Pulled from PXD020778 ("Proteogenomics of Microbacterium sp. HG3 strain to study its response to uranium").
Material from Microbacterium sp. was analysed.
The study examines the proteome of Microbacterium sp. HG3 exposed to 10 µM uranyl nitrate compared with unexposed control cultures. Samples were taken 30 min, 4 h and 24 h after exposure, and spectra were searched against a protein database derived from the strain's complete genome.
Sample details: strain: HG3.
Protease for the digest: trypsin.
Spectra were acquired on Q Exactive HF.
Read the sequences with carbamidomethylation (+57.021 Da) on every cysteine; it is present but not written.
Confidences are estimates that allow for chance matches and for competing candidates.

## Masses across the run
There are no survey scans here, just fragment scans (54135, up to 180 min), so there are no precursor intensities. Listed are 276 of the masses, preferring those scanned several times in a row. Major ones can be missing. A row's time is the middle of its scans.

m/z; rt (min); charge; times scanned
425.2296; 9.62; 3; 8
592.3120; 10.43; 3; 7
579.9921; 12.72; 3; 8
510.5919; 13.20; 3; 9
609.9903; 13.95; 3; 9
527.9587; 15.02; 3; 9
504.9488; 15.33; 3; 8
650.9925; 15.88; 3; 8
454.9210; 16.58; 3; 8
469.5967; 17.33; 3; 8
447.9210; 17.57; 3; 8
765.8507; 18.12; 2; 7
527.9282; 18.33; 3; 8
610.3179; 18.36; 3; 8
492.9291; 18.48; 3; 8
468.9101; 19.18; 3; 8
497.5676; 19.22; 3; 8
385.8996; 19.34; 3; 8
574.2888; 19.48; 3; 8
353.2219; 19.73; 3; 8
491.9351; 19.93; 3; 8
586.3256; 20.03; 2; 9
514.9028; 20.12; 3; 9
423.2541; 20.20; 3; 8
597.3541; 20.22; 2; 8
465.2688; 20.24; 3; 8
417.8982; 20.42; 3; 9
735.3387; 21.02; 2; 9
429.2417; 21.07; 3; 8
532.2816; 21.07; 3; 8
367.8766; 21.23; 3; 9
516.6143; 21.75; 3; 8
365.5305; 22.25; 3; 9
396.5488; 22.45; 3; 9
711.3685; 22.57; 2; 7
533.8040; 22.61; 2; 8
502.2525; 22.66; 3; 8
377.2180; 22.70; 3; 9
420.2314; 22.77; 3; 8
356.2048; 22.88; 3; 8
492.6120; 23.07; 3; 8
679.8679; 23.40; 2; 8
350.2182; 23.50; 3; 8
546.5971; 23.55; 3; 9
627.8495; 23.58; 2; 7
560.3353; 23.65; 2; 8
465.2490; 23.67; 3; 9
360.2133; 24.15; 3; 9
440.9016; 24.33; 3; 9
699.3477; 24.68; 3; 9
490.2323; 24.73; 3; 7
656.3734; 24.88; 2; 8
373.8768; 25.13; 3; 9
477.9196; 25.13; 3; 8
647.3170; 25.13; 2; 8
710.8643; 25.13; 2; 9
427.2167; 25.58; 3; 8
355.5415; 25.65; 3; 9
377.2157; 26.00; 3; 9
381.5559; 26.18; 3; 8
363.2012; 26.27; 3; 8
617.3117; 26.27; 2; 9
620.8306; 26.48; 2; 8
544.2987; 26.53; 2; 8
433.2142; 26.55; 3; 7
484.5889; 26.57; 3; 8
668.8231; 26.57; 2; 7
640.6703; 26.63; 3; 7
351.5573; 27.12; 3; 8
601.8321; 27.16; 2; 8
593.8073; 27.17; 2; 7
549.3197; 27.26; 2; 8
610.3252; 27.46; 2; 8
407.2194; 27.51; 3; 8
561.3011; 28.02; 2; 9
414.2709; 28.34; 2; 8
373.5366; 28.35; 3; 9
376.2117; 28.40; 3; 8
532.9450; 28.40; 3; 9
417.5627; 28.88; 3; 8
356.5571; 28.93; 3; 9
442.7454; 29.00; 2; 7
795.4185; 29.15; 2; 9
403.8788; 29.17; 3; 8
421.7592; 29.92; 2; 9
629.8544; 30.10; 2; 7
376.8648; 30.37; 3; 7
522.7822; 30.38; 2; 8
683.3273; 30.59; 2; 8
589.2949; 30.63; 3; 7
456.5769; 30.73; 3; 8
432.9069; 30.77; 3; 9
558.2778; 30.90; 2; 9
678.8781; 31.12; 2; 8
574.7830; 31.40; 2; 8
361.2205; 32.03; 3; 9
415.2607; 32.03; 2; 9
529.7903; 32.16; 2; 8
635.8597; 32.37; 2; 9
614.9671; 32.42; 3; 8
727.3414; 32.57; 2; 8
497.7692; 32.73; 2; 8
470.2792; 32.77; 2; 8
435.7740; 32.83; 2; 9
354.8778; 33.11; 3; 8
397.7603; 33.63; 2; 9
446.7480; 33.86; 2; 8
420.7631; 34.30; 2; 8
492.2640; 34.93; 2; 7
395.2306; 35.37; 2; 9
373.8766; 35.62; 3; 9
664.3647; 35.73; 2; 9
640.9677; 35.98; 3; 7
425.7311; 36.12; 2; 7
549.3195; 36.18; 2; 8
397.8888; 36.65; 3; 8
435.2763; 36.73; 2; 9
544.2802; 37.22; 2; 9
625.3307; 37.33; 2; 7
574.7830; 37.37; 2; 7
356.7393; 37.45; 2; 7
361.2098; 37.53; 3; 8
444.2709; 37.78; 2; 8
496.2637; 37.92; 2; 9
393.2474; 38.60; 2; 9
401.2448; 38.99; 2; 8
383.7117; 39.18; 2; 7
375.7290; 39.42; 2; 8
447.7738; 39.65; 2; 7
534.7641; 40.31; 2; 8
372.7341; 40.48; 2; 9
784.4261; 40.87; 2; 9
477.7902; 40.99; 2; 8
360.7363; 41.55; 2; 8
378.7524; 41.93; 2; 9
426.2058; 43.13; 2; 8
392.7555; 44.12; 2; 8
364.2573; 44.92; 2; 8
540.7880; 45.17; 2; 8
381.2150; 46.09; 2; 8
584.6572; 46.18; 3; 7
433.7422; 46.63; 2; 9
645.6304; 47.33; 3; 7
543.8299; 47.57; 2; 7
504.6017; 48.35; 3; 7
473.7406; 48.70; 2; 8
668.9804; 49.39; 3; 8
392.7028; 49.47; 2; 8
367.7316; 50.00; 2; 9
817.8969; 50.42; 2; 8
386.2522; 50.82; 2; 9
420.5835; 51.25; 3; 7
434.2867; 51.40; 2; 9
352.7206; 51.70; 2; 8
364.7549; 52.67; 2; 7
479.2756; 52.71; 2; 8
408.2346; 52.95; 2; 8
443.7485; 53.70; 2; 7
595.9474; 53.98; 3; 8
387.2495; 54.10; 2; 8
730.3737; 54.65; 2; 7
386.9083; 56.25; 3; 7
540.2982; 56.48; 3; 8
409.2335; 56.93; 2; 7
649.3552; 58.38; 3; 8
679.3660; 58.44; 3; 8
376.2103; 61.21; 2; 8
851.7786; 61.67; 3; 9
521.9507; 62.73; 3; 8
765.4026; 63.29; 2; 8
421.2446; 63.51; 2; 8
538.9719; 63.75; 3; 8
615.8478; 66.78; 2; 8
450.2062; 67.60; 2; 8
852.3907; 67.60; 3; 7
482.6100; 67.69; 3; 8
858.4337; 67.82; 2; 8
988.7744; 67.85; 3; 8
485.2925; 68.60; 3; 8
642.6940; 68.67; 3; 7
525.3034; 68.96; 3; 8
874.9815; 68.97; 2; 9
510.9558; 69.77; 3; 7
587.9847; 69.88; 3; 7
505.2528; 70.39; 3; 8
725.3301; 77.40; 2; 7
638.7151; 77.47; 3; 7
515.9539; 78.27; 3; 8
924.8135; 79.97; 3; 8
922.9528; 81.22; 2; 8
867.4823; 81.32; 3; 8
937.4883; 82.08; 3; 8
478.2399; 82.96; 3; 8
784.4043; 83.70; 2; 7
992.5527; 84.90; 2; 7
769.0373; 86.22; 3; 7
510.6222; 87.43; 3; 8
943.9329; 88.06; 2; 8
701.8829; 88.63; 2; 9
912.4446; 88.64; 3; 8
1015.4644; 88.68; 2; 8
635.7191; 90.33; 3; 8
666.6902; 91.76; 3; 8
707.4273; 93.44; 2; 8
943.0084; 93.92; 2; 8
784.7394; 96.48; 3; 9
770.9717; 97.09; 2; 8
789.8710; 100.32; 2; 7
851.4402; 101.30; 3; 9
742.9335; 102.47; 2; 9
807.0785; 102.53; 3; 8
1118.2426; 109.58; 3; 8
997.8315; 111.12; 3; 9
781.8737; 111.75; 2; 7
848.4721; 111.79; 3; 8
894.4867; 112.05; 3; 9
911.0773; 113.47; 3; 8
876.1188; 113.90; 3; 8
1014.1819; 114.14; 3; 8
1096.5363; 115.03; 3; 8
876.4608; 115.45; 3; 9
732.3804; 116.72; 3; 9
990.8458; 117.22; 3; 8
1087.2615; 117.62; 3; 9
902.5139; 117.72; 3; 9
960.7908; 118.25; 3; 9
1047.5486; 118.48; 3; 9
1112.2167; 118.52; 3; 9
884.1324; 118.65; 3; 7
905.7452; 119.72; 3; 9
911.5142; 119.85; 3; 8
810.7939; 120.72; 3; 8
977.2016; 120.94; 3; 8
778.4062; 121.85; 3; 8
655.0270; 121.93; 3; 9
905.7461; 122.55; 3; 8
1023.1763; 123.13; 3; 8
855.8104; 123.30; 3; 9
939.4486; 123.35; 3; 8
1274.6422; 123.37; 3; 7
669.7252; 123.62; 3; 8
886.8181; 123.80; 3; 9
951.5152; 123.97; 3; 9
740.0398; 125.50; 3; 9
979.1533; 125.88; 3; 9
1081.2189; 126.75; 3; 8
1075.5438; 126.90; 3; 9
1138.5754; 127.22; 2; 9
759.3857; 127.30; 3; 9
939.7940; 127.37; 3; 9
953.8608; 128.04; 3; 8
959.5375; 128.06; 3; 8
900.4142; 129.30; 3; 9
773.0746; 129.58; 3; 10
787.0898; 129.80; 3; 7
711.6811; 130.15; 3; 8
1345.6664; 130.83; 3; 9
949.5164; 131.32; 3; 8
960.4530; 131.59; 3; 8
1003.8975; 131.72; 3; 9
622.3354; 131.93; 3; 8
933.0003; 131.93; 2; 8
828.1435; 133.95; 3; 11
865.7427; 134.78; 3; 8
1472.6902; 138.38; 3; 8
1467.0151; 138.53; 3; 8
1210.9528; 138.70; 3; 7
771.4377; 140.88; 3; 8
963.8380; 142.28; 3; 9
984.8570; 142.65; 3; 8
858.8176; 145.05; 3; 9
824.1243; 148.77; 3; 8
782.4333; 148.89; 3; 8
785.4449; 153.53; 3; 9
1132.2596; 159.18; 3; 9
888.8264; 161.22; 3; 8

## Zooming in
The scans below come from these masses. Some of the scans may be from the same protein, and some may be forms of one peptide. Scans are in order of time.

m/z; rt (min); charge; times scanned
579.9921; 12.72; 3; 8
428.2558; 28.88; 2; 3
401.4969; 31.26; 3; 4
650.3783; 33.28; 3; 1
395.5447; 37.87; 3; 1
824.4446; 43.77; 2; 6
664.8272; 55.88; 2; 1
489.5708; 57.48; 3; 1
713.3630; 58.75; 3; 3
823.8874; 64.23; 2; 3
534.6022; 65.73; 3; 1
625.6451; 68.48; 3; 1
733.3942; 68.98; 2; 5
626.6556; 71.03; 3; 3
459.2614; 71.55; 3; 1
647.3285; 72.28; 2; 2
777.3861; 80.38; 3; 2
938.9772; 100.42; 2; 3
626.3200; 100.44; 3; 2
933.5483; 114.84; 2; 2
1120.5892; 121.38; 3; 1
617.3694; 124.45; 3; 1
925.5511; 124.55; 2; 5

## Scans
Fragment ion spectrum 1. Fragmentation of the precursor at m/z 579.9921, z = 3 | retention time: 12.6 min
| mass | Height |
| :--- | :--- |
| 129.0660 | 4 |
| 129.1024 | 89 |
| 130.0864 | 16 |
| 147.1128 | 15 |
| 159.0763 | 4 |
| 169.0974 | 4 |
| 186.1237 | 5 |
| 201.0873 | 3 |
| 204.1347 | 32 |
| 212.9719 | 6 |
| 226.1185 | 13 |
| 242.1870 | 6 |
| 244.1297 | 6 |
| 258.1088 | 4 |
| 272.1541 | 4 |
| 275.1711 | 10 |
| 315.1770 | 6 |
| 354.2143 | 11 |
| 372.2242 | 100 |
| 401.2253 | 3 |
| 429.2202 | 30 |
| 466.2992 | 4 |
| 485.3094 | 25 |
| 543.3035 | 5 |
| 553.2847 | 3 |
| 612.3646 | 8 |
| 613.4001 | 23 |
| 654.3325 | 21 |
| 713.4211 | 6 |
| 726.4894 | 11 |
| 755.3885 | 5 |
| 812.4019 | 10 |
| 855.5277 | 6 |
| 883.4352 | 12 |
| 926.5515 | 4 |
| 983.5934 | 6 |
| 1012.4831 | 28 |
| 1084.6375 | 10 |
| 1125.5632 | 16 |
Rank 1: TGRNPQTGAEIKIPAGK
Posterior probability: 0.99
Not ruled out: none
Source protein: HU family DNA-binding protein (NMQ05_17290, A0ACD4B633, Microbacterium maritypicum)
Interpreted peaks: int(GA) 129.0660, y1-H2O 129.1024, y1-NH3 130.0864, y1 147.1128, b2 159.0763, int(PA) 169.0974, y2-H2O 186.1237, int(AE) 201.0873, y2 204.1347, int(PQ) 226.1185, int(IK) 242.1870, int(GAE) 258.1088, y3 275.1711, b3 315.1770, y4-H2O 354.2143, y4 372.2242, a4 401.2253, b4 429.2202, y5 485.3094, y6 613.4001, b6 654.3325, y7 726.4894, b7 755.3885, b8 812.4019, y8 855.5277, b9 883.4352, y10 983.5934, b10 1012.4831, y11 1084.6375, b11 1125.5632

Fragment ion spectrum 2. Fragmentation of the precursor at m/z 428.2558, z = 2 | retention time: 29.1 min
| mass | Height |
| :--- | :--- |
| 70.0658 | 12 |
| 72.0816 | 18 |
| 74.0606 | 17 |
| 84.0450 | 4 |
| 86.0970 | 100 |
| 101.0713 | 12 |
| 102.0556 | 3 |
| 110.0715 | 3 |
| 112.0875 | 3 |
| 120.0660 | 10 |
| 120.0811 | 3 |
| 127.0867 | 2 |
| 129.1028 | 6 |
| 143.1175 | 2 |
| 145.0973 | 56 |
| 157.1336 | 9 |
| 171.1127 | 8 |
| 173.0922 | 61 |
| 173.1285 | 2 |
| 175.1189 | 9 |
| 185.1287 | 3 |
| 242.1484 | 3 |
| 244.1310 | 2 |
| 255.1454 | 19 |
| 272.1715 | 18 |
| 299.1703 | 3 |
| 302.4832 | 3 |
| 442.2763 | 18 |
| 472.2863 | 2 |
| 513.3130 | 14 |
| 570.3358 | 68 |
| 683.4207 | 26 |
Rank 1: TALGAGIPR
Posterior probability: 0.99
Not ruled out: none
Source protein: ABC transporter permease (MLI01_02750, A0A4Y4B4H9, Microbacterium maritypicum)
Interpreted peaks: immonium P 70.0658, a1 74.0606, immonium L/I 86.0970, immonium R-NH3 112.0875, int(LG-CO) 143.1175, a2 145.0973, int(AL-CO) 157.1336, int(LG) 171.1127, b2 173.0922, y1 175.1189, int(AL) 185.1287, int(ALG) 242.1484, y2-NH3 255.1454, y2 272.1715, int(LGAG) 299.1703, y4 442.2763, y5 513.3130, y6 570.3358, y7 683.4207

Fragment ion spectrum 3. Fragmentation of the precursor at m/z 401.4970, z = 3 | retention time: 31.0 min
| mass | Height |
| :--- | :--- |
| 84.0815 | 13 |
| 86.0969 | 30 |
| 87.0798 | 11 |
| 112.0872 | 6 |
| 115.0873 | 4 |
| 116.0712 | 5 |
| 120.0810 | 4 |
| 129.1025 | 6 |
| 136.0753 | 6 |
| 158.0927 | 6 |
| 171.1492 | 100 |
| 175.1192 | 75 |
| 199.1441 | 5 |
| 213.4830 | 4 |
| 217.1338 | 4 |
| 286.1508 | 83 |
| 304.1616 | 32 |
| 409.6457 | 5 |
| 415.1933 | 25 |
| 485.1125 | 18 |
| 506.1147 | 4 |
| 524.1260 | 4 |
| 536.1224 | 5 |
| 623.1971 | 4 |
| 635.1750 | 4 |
Rank 1: none found

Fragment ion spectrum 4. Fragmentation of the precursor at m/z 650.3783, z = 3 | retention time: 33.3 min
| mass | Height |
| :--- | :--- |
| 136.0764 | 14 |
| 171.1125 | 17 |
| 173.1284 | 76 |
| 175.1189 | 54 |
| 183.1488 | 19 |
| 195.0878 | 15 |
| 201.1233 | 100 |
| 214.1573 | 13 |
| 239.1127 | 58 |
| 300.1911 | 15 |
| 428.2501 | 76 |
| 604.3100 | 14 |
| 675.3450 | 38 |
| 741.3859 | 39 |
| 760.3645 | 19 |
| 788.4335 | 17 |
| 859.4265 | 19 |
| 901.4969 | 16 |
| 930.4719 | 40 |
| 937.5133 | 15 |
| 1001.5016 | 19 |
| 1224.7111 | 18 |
Rank 1: THTTGKVPLLLIAGEKDR
Posterior probability: 0.90
Not ruled out: none
Interpreted peaks: y1 175.1189, b2 239.1127, y5 604.3100, y6 675.3450, y7 788.4335, y8 901.4969, y11 1224.7111
Probable co-eluting peptide: SLVAAVM[+15.9949]ANPPSK (2+, m/z 650.85): b2 201.1233, b3 300.1911, y4 428.2501, y7 760.3645, y9 930.4719, y10 1001.5016

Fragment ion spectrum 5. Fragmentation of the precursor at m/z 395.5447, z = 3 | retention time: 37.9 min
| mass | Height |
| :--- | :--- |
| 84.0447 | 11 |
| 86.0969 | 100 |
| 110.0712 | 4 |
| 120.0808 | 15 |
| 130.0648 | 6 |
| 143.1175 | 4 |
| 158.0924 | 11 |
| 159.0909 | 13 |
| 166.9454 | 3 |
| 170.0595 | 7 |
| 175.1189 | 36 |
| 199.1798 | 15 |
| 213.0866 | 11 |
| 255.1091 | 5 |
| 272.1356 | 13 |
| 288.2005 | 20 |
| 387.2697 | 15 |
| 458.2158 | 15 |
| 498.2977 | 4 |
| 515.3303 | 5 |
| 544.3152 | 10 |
Rank 1: DRWPDQVIR
Posterior probability: 0.99
Not ruled out: none
Source protein: ABC transporter permease (MLI01_02750, A0A4Y4B4H9, Microbacterium maritypicum)
Interpreted peaks: immonium Q-NH3 84.0447, immonium L/I 86.0969, y1-NH3 158.0924, immonium W 159.0909, y1 175.1189, int(PD) 213.0866, b2-NH3 255.1091, b2 272.1356, y2 288.2005, y3 387.2697, b3 458.2158, y4 515.3303

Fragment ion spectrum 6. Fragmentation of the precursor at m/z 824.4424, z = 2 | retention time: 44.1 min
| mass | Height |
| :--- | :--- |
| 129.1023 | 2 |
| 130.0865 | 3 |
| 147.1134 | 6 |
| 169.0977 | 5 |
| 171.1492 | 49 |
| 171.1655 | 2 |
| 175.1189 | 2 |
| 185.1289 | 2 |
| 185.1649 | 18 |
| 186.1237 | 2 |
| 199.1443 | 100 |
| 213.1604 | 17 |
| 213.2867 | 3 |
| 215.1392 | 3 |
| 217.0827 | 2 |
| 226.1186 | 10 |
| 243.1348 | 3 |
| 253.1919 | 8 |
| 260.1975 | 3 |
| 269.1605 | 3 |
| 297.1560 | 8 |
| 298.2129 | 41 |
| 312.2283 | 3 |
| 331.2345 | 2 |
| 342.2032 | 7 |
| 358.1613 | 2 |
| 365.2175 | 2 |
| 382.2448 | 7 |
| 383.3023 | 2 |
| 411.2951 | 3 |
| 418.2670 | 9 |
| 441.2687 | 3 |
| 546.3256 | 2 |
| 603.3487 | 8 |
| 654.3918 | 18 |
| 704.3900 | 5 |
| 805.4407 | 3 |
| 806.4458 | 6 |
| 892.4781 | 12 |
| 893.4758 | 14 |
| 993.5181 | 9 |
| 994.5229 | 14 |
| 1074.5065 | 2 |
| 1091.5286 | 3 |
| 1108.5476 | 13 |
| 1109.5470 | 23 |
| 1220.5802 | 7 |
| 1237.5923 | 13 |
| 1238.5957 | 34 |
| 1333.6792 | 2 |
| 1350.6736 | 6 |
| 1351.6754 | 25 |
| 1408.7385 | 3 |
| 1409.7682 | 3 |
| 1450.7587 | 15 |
Rank 1: VVVLEDTSTTGQSALK
Posterior probability: 0.99
Not ruled out: none
Source protein: Orotate phosphoribosyltransferase (pyrE, A0A4Y4BE23, Microbacterium maritypicum)
Interpreted peaks: y1-H2O 129.1023, y1-NH3 130.0865, y1 147.1134, a2 171.1492, int(AL) 185.1289, int(VL-CO) 185.1649, b2 199.1443, int(VL) 213.1604, int(LE-CO) 215.1392, int(DT) 217.0827, int(LE) 243.1348, y2 260.1975, b3 298.2129, int(VVL) 312.2283, y3 331.2345, int(VLE) 342.2032, int(LED) 358.1613, a4 383.3023, b4 411.2951, y4 418.2670, int(VVLE) 441.2687, y5 546.3256, y6 603.3487, y7 704.3900, y8 805.4407, y9 892.4781, y10 993.5181, y11-NH3 1091.5286, y11 1108.5476, y12-NH3 1220.5802, y12 1237.5923, y13 1350.6736

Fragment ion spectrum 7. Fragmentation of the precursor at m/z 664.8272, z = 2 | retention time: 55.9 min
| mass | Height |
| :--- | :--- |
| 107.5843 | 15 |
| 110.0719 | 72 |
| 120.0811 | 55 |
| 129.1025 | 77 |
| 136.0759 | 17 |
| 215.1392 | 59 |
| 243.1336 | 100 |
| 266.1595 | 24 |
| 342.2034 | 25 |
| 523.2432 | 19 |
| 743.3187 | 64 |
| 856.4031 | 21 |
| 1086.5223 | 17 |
Rank 1: LEVMLGYSDSSK
Posterior probability: 0.90
Not ruled out: none
Source protein: Phosphoenolpyruvate carboxylase (ppc, A0A4Y4BB56, Microbacterium maritypicum)
Interpreted peaks: y1-H2O 129.1025, immonium Y 136.0759, a2 215.1392, b2 243.1336, b3 342.2034, y5 523.2432, y7 743.3187, y8 856.4031, y10 1086.5223

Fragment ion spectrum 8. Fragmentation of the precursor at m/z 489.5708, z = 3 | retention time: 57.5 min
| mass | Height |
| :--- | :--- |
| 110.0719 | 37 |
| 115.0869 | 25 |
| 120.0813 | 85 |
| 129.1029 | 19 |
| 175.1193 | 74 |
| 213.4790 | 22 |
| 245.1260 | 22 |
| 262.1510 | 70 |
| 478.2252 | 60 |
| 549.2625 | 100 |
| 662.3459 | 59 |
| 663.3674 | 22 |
Rank 1: FGPMSDAVIASESR
Posterior probability: 0.90
Not ruled out: none
Interpreted peaks: immonium F 120.0813, y1 175.1193, y2-NH3 245.1260, y2 262.1510, y4 478.2252, y5 549.2625, y6 662.3459

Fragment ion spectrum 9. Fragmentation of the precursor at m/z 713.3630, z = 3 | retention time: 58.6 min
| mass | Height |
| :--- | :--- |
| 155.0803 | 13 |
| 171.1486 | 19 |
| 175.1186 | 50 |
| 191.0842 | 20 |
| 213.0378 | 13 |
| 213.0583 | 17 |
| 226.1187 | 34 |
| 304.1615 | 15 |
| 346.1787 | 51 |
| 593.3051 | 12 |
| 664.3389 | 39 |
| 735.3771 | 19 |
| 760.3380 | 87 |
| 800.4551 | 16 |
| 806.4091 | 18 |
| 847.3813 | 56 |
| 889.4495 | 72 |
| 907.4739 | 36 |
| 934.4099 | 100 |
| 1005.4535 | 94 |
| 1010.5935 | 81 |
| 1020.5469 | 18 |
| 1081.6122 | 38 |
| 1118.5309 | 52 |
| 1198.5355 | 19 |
Rank 1: HIDQVAAATLLASSPTEEER
Posterior probability: 0.99
Not ruled out: none
Source protein: Phosphoenolpyruvate carboxylase (ppc, A0A4Y4BB56, Microbacterium maritypicum)
Interpreted peaks: y1 175.1186, y2 304.1615, b5 593.3051, b6 664.3389, b7 735.3771, y6 760.3380, b8 806.4091, y7 847.3813, b9-H2O 889.4495, b9 907.4739, y8 934.4099, y9 1005.4535, b10 1020.5469, y10 1118.5309

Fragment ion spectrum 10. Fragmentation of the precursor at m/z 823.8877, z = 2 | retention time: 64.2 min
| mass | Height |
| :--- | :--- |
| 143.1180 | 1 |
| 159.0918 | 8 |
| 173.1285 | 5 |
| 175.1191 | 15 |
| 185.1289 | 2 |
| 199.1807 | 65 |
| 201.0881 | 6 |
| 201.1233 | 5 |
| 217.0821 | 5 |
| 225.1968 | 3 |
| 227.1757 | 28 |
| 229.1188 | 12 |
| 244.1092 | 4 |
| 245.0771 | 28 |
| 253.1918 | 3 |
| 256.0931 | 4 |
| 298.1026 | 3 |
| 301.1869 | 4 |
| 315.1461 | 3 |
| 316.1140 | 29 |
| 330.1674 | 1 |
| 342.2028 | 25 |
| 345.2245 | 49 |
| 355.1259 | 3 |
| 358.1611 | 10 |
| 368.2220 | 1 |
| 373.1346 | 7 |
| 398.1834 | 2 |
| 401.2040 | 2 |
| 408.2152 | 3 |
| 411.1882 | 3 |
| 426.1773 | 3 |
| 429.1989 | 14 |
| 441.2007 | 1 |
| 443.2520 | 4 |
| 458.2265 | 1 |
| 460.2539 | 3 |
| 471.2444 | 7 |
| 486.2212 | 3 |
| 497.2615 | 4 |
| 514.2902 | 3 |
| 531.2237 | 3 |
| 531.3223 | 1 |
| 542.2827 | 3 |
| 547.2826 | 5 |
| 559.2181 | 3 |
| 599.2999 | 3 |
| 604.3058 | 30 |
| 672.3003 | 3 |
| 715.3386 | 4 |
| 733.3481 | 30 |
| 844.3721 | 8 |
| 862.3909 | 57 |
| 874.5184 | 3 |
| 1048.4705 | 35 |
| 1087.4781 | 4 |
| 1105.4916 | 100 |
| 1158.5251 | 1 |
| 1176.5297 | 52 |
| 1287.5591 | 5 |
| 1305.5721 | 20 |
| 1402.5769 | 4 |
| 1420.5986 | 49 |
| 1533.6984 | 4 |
Rank 1: LLDEAGWEEGSDGIR
Posterior probability: 0.99
Not ruled out: none
Interpreted peaks: immonium W 159.0918, y1 175.1191, a2 199.1807, int(EA) 201.0881, int(LD-CO) 201.1233, int(DE-CO) 217.0821, b2 227.1757, int(LD) 229.1188, int(GW) 244.1092, int(DE) 245.0771, int(DEA-H2O) 298.1026, int(AGW) 315.1461, int(DEA) 316.1140, b3 342.2028, y3 345.2245, int(LDE) 358.1611, int(DEAG) 373.1346, int(LDEA) 429.1989, a4 443.2520, y4 460.2539, b4 471.2444, a5 514.2902, b5 542.2827, y5 547.2826, b6 599.2999, y6 604.3058, y7-H2O 715.3386, y7 733.3481, y8-H2O 844.3721, y8 862.3909, y9 1048.4705, y10-H2O 1087.4781, y10 1105.4916, y11-H2O 1158.5251, y11 1176.5297, y12-H2O 1287.5591, y12 1305.5721, y13-H2O 1402.5769, y13 1420.5986

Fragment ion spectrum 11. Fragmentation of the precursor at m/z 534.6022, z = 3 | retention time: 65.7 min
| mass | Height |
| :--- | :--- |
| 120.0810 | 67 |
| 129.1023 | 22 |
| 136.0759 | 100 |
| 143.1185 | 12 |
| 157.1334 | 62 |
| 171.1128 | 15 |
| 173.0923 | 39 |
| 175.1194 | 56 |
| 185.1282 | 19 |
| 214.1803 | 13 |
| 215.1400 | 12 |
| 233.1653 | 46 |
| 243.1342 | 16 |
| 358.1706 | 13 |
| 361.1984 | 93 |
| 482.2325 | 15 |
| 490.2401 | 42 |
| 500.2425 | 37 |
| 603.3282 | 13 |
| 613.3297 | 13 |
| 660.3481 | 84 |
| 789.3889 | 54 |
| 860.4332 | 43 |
Rank 1: TGAQAAIEAEGLEWR
Posterior probability: 0.99
Not ruled out: none
Source protein: Orotate phosphoribosyltransferase (pyrE, A0A4Y4BE23, Microbacterium maritypicum)
Interpreted peaks: int(GL-CO) 143.1185, int(AI-CO) 157.1334, int(GL) 171.1128, y1 175.1194, int(AI) 185.1282, int(IE-CO) 215.1400, int(IE) 243.1342, b4 358.1706, y2 361.1984, b6-H2O 482.2325, y3 490.2401, b6 500.2425, y4 603.3282, b7 613.3297, y5 660.3481, y6 789.3889, y7 860.4332

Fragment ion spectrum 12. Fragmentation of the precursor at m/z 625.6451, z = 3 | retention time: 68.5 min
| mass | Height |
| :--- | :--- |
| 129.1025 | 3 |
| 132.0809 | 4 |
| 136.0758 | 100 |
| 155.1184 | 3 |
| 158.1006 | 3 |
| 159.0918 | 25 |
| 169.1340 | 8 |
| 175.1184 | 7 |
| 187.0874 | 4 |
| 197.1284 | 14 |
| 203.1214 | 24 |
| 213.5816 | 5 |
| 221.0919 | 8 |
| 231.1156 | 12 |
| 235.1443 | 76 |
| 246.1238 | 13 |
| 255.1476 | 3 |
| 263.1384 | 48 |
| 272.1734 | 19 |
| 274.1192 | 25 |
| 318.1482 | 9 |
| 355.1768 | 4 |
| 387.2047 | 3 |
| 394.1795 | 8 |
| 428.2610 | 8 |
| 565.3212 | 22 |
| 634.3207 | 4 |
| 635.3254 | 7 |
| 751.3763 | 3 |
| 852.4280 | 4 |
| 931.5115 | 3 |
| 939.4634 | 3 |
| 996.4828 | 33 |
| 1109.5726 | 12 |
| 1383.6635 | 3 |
Rank 1: YVMVSWLGSTADHGVPR
Posterior probability: 0.99
Not ruled out: none
Interpreted peaks: immonium Y 136.0758, immonium W 159.0918, int(VP-CO) 169.1340, y1 175.1184, int(VP) 197.1284, int(VM-CO) 203.1214, int(VM) 231.1156, a2 235.1443, int(SW-CO) 246.1238, y2-NH3 255.1476, b2 263.1384, y2 272.1734, int(SW) 274.1192, int(MVS) 318.1482, int(SWL) 387.2047, b3 394.1795, y4 428.2610, y5 565.3212, y7 751.3763, y8 852.4280, y9 939.4634, y10 996.4828, y11 1109.5726

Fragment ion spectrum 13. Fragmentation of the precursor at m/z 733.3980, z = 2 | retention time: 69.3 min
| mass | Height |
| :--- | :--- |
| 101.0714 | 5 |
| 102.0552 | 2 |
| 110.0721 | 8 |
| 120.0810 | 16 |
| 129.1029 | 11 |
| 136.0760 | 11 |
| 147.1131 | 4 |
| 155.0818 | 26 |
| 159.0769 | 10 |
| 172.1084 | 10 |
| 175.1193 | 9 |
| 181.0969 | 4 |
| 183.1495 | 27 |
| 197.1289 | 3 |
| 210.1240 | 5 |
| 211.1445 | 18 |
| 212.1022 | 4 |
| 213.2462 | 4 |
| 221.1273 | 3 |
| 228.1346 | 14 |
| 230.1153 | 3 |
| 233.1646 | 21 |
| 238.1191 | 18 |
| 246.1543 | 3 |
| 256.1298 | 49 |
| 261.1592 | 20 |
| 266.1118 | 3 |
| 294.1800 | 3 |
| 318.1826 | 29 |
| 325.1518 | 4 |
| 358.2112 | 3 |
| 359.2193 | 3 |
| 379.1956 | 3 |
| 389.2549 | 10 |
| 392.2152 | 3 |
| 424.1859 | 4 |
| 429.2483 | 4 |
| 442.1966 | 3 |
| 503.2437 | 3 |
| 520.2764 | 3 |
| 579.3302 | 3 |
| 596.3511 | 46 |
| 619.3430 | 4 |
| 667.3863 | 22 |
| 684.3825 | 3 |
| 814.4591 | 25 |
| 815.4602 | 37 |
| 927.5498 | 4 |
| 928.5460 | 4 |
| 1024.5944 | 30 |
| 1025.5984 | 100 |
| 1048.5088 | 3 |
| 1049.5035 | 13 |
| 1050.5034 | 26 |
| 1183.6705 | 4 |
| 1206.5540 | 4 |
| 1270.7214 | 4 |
Rank 1: DAPGTPIFAPPGVAR
Posterior probability: 0.90
Not ruled out: none
Interpreted peaks: immonium F 120.0810, a2 159.0769, y1 175.1193, int(GVA) 228.1346, y2 246.1543, a3 256.1298, b3-H2O 266.1118, int(PIF) 358.2112, b5-H2O 424.1859, int(PIFA) 429.2483, b5 442.1966, y6-NH3 579.3302, y6 596.3511, y7 667.3863, y8 814.4591, y9 927.5498, y9 M+1 928.5460, y10 1024.5944

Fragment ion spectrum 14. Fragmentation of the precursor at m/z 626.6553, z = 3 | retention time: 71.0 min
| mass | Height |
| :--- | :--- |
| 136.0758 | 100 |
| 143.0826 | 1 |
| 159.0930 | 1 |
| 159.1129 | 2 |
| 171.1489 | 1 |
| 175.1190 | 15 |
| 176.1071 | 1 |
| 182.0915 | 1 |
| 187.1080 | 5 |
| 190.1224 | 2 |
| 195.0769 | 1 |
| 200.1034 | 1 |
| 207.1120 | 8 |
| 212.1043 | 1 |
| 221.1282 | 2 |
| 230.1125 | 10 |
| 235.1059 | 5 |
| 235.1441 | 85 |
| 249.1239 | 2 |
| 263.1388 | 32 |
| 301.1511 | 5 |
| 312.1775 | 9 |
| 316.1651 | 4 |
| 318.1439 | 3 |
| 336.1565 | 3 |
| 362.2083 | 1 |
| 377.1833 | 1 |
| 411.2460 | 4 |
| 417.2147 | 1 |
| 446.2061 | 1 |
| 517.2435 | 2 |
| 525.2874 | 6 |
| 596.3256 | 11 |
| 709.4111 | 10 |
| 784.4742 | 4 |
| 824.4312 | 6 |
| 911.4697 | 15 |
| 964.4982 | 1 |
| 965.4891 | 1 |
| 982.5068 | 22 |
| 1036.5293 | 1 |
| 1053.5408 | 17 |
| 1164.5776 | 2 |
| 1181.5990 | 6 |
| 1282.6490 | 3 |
Rank 1: YVVSFTQAASDLANVHR
Posterior probability: 0.99
Not ruled out: none
Source protein: Phosphoenolpyruvate carboxylase (ppc, A0A4Y4BB56, Microbacterium maritypicum)
Interpreted peaks: immonium Y 136.0758, int(AA) 143.0826, int(VS-CO) 159.1129, y1 175.1190, int(VS) 187.1080, int(QA) 200.1034, int(SF-CO) 207.1120, int(TQ-H2O) 212.1043, int(FT-CO) 221.1282, int(TQ) 230.1125, int(SF) 235.1059, a2 235.1441, int(FT) 249.1239, b2 263.1388, int(TQA) 301.1511, y2 312.1775, int(SFT-H2O) 318.1439, int(SFT) 336.1565, b3 362.2083, int(FTQ) 377.1833, y3 411.2460, y4 525.2874, y5 596.3256, y6 709.4111, y7 824.4312, y8 911.4697, y9-H2O 964.4982, y9 982.5068, y10 1053.5408, y11-NH3 1164.5776, y11 1181.5990

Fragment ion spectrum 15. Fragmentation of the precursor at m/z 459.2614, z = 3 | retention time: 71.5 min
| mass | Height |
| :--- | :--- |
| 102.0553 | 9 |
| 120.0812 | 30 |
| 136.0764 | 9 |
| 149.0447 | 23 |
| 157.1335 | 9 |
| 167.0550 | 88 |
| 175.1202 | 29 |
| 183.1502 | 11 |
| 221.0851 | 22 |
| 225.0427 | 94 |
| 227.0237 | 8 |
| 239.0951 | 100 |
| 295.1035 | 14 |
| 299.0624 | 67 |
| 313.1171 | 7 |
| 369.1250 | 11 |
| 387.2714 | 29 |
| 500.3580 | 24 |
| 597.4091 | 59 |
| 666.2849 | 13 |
Rank 1: EDHGLNLPLLVR
Posterior probability: 0.90
Not ruled out: none
Source protein: ABC transporter permease (MLI01_02750, A0A4Y4B4H9, Microbacterium maritypicum)
Interpreted peaks: a1 102.0553, y1 175.1202, y3 387.2714, y4 500.3580, y5 597.4091, b6 666.2849

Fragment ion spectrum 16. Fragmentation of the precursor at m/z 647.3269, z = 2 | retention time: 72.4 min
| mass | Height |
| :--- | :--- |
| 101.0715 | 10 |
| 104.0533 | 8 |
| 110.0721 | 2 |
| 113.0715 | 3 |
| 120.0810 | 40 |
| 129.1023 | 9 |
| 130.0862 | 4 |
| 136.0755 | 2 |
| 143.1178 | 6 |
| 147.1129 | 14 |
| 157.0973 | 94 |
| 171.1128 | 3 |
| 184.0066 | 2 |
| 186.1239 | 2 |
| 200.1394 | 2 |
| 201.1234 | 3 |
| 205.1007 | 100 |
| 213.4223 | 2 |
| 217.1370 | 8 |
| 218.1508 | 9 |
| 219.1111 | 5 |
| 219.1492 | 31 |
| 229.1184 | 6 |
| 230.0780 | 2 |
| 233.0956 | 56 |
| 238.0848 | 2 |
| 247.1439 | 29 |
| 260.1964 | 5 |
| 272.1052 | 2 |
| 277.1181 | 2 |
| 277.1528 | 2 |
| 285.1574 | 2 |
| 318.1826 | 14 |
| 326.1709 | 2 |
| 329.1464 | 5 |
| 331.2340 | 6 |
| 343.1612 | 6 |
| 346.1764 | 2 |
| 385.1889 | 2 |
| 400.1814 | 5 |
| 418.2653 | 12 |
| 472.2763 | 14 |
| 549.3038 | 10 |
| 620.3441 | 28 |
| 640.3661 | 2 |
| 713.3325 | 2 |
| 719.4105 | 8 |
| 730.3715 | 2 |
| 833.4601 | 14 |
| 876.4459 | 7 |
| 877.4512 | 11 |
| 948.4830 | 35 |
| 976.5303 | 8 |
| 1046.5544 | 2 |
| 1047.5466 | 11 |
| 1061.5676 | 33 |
Rank 1: TMIDNVAMSLAK
Posterior probability: 0.90
Not ruled out: none
Source protein: Phosphoenolpyruvate carboxylase (ppc, A0A4Y4BB56, Microbacterium maritypicum)
Interpreted peaks: immonium M 104.0533, y1-H2O 129.1023, y1-NH3 130.0862, int(VA-CO) 143.1178, y1 147.1129, int(VA) 171.1128, y2-H2O 200.1394, y2-NH3 201.1234, a2 205.1007, y2 218.1508, int(ID) 229.1184, int(DN) 230.0780, b2 233.0956, int(NVA) 285.1574, a3 318.1826, int(DNV) 329.1464, y3 331.2340, int(IDN) 343.1612, b3 346.1764, int(DNVA) 400.1814, y4 418.2653, y5 549.3038, y6 620.3441, y7 719.4105, y8 833.4601, y9 948.4830, y10 1061.5676

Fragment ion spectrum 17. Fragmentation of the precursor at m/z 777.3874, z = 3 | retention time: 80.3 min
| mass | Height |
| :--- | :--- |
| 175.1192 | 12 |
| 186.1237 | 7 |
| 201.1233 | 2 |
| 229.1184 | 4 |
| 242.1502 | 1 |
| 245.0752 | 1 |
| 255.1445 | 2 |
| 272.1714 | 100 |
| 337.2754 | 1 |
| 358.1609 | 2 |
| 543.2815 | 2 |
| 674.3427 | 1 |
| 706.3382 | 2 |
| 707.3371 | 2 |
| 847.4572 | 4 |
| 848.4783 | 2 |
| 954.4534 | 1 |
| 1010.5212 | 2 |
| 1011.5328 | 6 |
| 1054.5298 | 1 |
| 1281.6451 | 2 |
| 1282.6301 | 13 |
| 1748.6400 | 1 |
Rank 1: DEVRSVM[+15.9949]SVFDETLYTAVPR
Posterior probability: 0.50
Not ruled out: SQAARGNDQATVDVALEADRSR (confidence 0.10); something else (confidence 0.40)
Source protein: a variant or close relative of Phosphoenolpyruvate carboxylase (ppc, A0A4Y4BB56, Microbacterium maritypicum), if the peptide is right
Interpreted peaks, assuming the first: y1 175.1192, y3++ 186.1237, int(EV-CO) 201.1233, int(EV) 229.1184, b2 245.0752, y2-NH3 255.1445, y2 272.1714

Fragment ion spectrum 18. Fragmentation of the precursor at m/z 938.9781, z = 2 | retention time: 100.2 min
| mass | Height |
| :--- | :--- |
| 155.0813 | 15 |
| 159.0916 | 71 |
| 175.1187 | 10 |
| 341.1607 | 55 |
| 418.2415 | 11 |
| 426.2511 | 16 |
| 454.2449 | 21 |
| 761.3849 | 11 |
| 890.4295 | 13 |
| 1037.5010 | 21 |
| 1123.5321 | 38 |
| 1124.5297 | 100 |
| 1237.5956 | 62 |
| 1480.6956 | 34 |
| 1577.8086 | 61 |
Rank 1: VSIPGWISFEQ[+0.9840]VDTAAR
Posterior probability: 0.95
Not ruled out: none
Source protein: HU family DNA-binding protein (NMQ05_17290, A0ACD4B633, Microbacterium maritypicum)
Interpreted peaks: int(PG) 155.0813, immonium W 159.0916, y1 175.1187, int(PGW) 341.1607, y4 418.2415, int(IPGW) 454.2449, y7 761.3849, y8 890.4295, y9 1037.5010, y10 1124.5297, y11 1237.5956, y13 1480.6956

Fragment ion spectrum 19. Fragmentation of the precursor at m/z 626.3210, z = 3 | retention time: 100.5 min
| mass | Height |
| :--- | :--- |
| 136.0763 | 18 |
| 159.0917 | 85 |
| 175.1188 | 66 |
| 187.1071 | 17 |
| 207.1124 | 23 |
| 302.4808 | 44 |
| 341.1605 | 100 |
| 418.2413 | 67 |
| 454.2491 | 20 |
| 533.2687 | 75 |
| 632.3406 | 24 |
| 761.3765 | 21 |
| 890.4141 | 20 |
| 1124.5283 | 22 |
The same neutral mass as scan 18, at another charge and at about the same time. The peaks in common include scan 18's y1, y4, y7, y8 and y10.
Rank 1: VSIPGWISFEQ[+0.9840]VDTAAR
Posterior probability: 0.99
Not ruled out: none
Source protein: HU family DNA-binding protein (NMQ05_17290, A0ACD4B633, Microbacterium maritypicum)
Interpreted peaks: immonium W 159.0917, y1 175.1188, b2 187.1071, int(PGW) 341.1605, y4 418.2413, y5 533.2687, y6 632.3406, y7 761.3765, y8 890.4141, y10 1124.5283

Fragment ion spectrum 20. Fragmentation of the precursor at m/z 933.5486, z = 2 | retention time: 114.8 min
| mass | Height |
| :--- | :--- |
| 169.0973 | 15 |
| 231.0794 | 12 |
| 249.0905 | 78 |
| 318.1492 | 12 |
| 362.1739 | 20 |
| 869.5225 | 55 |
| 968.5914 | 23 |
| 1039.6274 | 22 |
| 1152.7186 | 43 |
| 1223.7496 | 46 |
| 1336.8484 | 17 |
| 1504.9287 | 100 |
Rank 1: M[+15.9949]TLPAIALAVPVIGQLSR
Posterior probability: 0.90
Not ruled out: none
Source protein: ABC transporter permease (MLI01_02750, A0A4Y4B4H9, Microbacterium maritypicum)
Interpreted peaks: int(PA) 169.0973, b2-H2O 231.0794, b2 249.0905, b3 362.1739, y8 869.5225, y9 968.5914, y10 1039.6274, y11 1152.7186, y12 1223.7496, y13 1336.8484, y15 1504.9287

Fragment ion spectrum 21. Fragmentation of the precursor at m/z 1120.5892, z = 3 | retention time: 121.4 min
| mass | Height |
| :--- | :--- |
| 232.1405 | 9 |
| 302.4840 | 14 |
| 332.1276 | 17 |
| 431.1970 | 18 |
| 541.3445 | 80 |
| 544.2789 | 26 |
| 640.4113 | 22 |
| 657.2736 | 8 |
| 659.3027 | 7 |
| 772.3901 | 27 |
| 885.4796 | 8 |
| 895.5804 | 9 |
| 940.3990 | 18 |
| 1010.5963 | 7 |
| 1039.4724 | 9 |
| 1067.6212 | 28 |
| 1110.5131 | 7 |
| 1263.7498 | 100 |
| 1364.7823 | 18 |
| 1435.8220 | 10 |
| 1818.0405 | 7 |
Rank 1: none found
Several fragments fit a peptide of similar m/z: AMEVLIDLPGASTENPADVATPVGDAALVPLVGR (3+, m/z 1120.25): y2 232.1405, b3 332.1276, b4 431.1970, y5 541.3445, b5 544.2789, y6 640.4113, b7 772.3901, b8 885.4796, y10 1010.5963, y11 1067.6212, y13 1263.7498, y14 1364.7823, y15 1435.8220

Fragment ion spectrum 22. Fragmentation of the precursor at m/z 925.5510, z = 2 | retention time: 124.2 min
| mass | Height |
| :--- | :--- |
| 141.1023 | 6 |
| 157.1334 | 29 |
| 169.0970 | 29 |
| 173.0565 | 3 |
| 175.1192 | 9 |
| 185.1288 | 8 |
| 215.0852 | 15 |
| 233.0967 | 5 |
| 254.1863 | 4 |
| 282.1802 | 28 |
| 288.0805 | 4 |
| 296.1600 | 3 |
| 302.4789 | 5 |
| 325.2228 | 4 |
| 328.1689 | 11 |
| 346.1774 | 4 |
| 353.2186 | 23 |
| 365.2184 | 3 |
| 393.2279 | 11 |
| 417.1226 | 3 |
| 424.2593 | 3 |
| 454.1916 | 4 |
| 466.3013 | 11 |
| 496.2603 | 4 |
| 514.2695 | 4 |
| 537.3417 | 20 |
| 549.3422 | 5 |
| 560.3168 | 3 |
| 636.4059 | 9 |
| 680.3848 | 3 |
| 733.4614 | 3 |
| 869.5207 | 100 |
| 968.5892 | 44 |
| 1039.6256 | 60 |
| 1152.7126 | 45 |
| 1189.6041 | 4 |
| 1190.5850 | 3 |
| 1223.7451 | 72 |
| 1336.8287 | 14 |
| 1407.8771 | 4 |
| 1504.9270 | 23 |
Relative to scan 20, this peptide measures about 16.00 Da lighter. The peaks in common include that scan's y8, y9, y10, y11, y12, y13 and y15. Shifted by that mass: that scan's b2 to 233.0967, b3 to 346.1774.
Rank 1: MTLPAIALAVPVIGQLSR
Posterior probability: 0.99
Not ruled out: none
Source protein: ABC transporter permease (MLI01_02750, A0A4Y4B4H9, Microbacterium maritypicum)
Interpreted peaks: int(PA-CO) 141.1023, int(AI-CO) 157.1334, int(PA) 169.0970, y1 175.1192, int(AI) 185.1288, b2-H2O 215.0852, b2 233.0967, int(LPA) 282.1802, b3-H2O 328.1689, b3 346.1774, int(PAIA) 353.2186, int(PAIAL) 466.3013, b5-H2O 496.2603, b5 514.2695, int(PAIALA) 537.3417, y5 560.3168, b7-H2O 680.3848, y8 869.5207, y9 968.5892, y10 1039.6256, y11 1152.7126, y12 1223.7451, y13 1336.8287, y14 1407.8771, y15 1504.9270

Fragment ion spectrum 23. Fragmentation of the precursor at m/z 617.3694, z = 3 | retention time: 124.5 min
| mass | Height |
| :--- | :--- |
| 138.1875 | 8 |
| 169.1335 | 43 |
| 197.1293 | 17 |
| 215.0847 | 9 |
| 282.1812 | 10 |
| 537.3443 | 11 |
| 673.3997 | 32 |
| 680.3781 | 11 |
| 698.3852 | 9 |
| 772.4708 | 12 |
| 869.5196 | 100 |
Rank 1: MTLPAIALAVPVIGQLSR
Posterior probability: 0.60
Not ruled out: something else (confidence 0.40)
Source protein: ABC transporter permease (MLI01_02750, A0A4Y4B4H9, Microbacterium maritypicum), if the peptide is right
Interpreted peaks: int(VP-CO) 169.1335, int(VP) 197.1293, b2-H2O 215.0847, int(LPA) 282.1812, y6 673.3997, b7-H2O 680.3781, b7 698.3852, y7 772.4708, y8 869.5196

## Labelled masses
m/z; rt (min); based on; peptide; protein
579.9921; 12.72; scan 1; TGRNPQTGAEIKIPAGK; HU family DNA-binding protein (A0ACD4B633)
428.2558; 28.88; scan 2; TALGAGIPR; ABC transporter permease (A0A4Y4B4H9)
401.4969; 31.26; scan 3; unassigned; -
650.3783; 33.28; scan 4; THTTGKVPLLLIAGEKDR; -
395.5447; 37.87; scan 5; DRWPDQVIR; ABC transporter permease (A0A4Y4B4H9)
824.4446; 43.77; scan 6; VVVLEDTSTTGQSALK; pyrE
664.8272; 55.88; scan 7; LEVMLGYSDSSK; ppc
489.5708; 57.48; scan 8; FGPMSDAVIASESR; -
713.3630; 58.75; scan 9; HIDQVAAATLLASSPTEEER; ppc
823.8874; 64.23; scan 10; LLDEAGWEEGSDGIR; -
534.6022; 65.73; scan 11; TGAQAAIEAEGLEWR; pyrE
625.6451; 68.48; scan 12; YVMVSWLGSTADHGVPR; -
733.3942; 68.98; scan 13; DAPGTPIFAPPGVAR; -
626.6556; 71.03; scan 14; YVVSFTQAASDLANVHR; ppc
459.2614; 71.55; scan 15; EDHGLNLPLLVR; ABC transporter permease (A0A4Y4B4H9)
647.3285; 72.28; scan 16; TMIDNVAMSLAK; ppc
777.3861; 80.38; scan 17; DEVRSVM[+15.9949]SVFDETLYTAVPR (uncertain); a variant or close relative of ppc, if the peptide is right
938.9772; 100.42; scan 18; VSIPGWISFEQ[+0.9840]VDTAAR; HU family DNA-binding protein (A0ACD4B633)
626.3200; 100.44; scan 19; VSIPGWISFEQ[+0.9840]VDTAAR; HU family DNA-binding protein (A0ACD4B633)
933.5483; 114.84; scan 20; M[+15.9949]TLPAIALAVPVIGQLSR; ABC transporter permease (A0A4Y4B4H9)
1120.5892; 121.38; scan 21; unassigned; -
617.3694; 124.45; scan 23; MTLPAIALAVPVIGQLSR (uncertain); ABC transporter permease (A0A4Y4B4H9), if the peptide is right
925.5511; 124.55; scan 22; MTLPAIALAVPVIGQLSR; ABC transporter permease (A0A4Y4B4H9)

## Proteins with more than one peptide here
- Scans 1, 18 and 19: 2 peptides of HU family DNA-binding protein (NMQ05_17290, A0ACD4B633, Microbacterium maritypicum). These scans cover residues 47-80 of its 95 residues.
- Scans 2, 5, 15, 20 and 22: 4 peptides of ABC transporter permease (MLI01_02750, A0A4Y4B4H9, Microbacterium maritypicum). These scans cover residues 56-67, 128-136, 185-202 and 219-227 of its 318 residues. Scan 23 may belong here too.
- Scans 6 and 11: 2 peptides of Orotate phosphoribosyltransferase (pyrE, A0A4Y4BE23, Microbacterium maritypicum). These scans cover residues 154-169 and 192-206 of its 219 residues.
- Scans 7, 9, 14 and 16: 4 peptides of Phosphoenolpyruvate carboxylase (ppc, A0A4Y4BB56, Microbacterium maritypicum). These scans cover residues 481-497, 549-560, 644-663 and 777-788 of its 897 residues. Scan 17 may belong here too.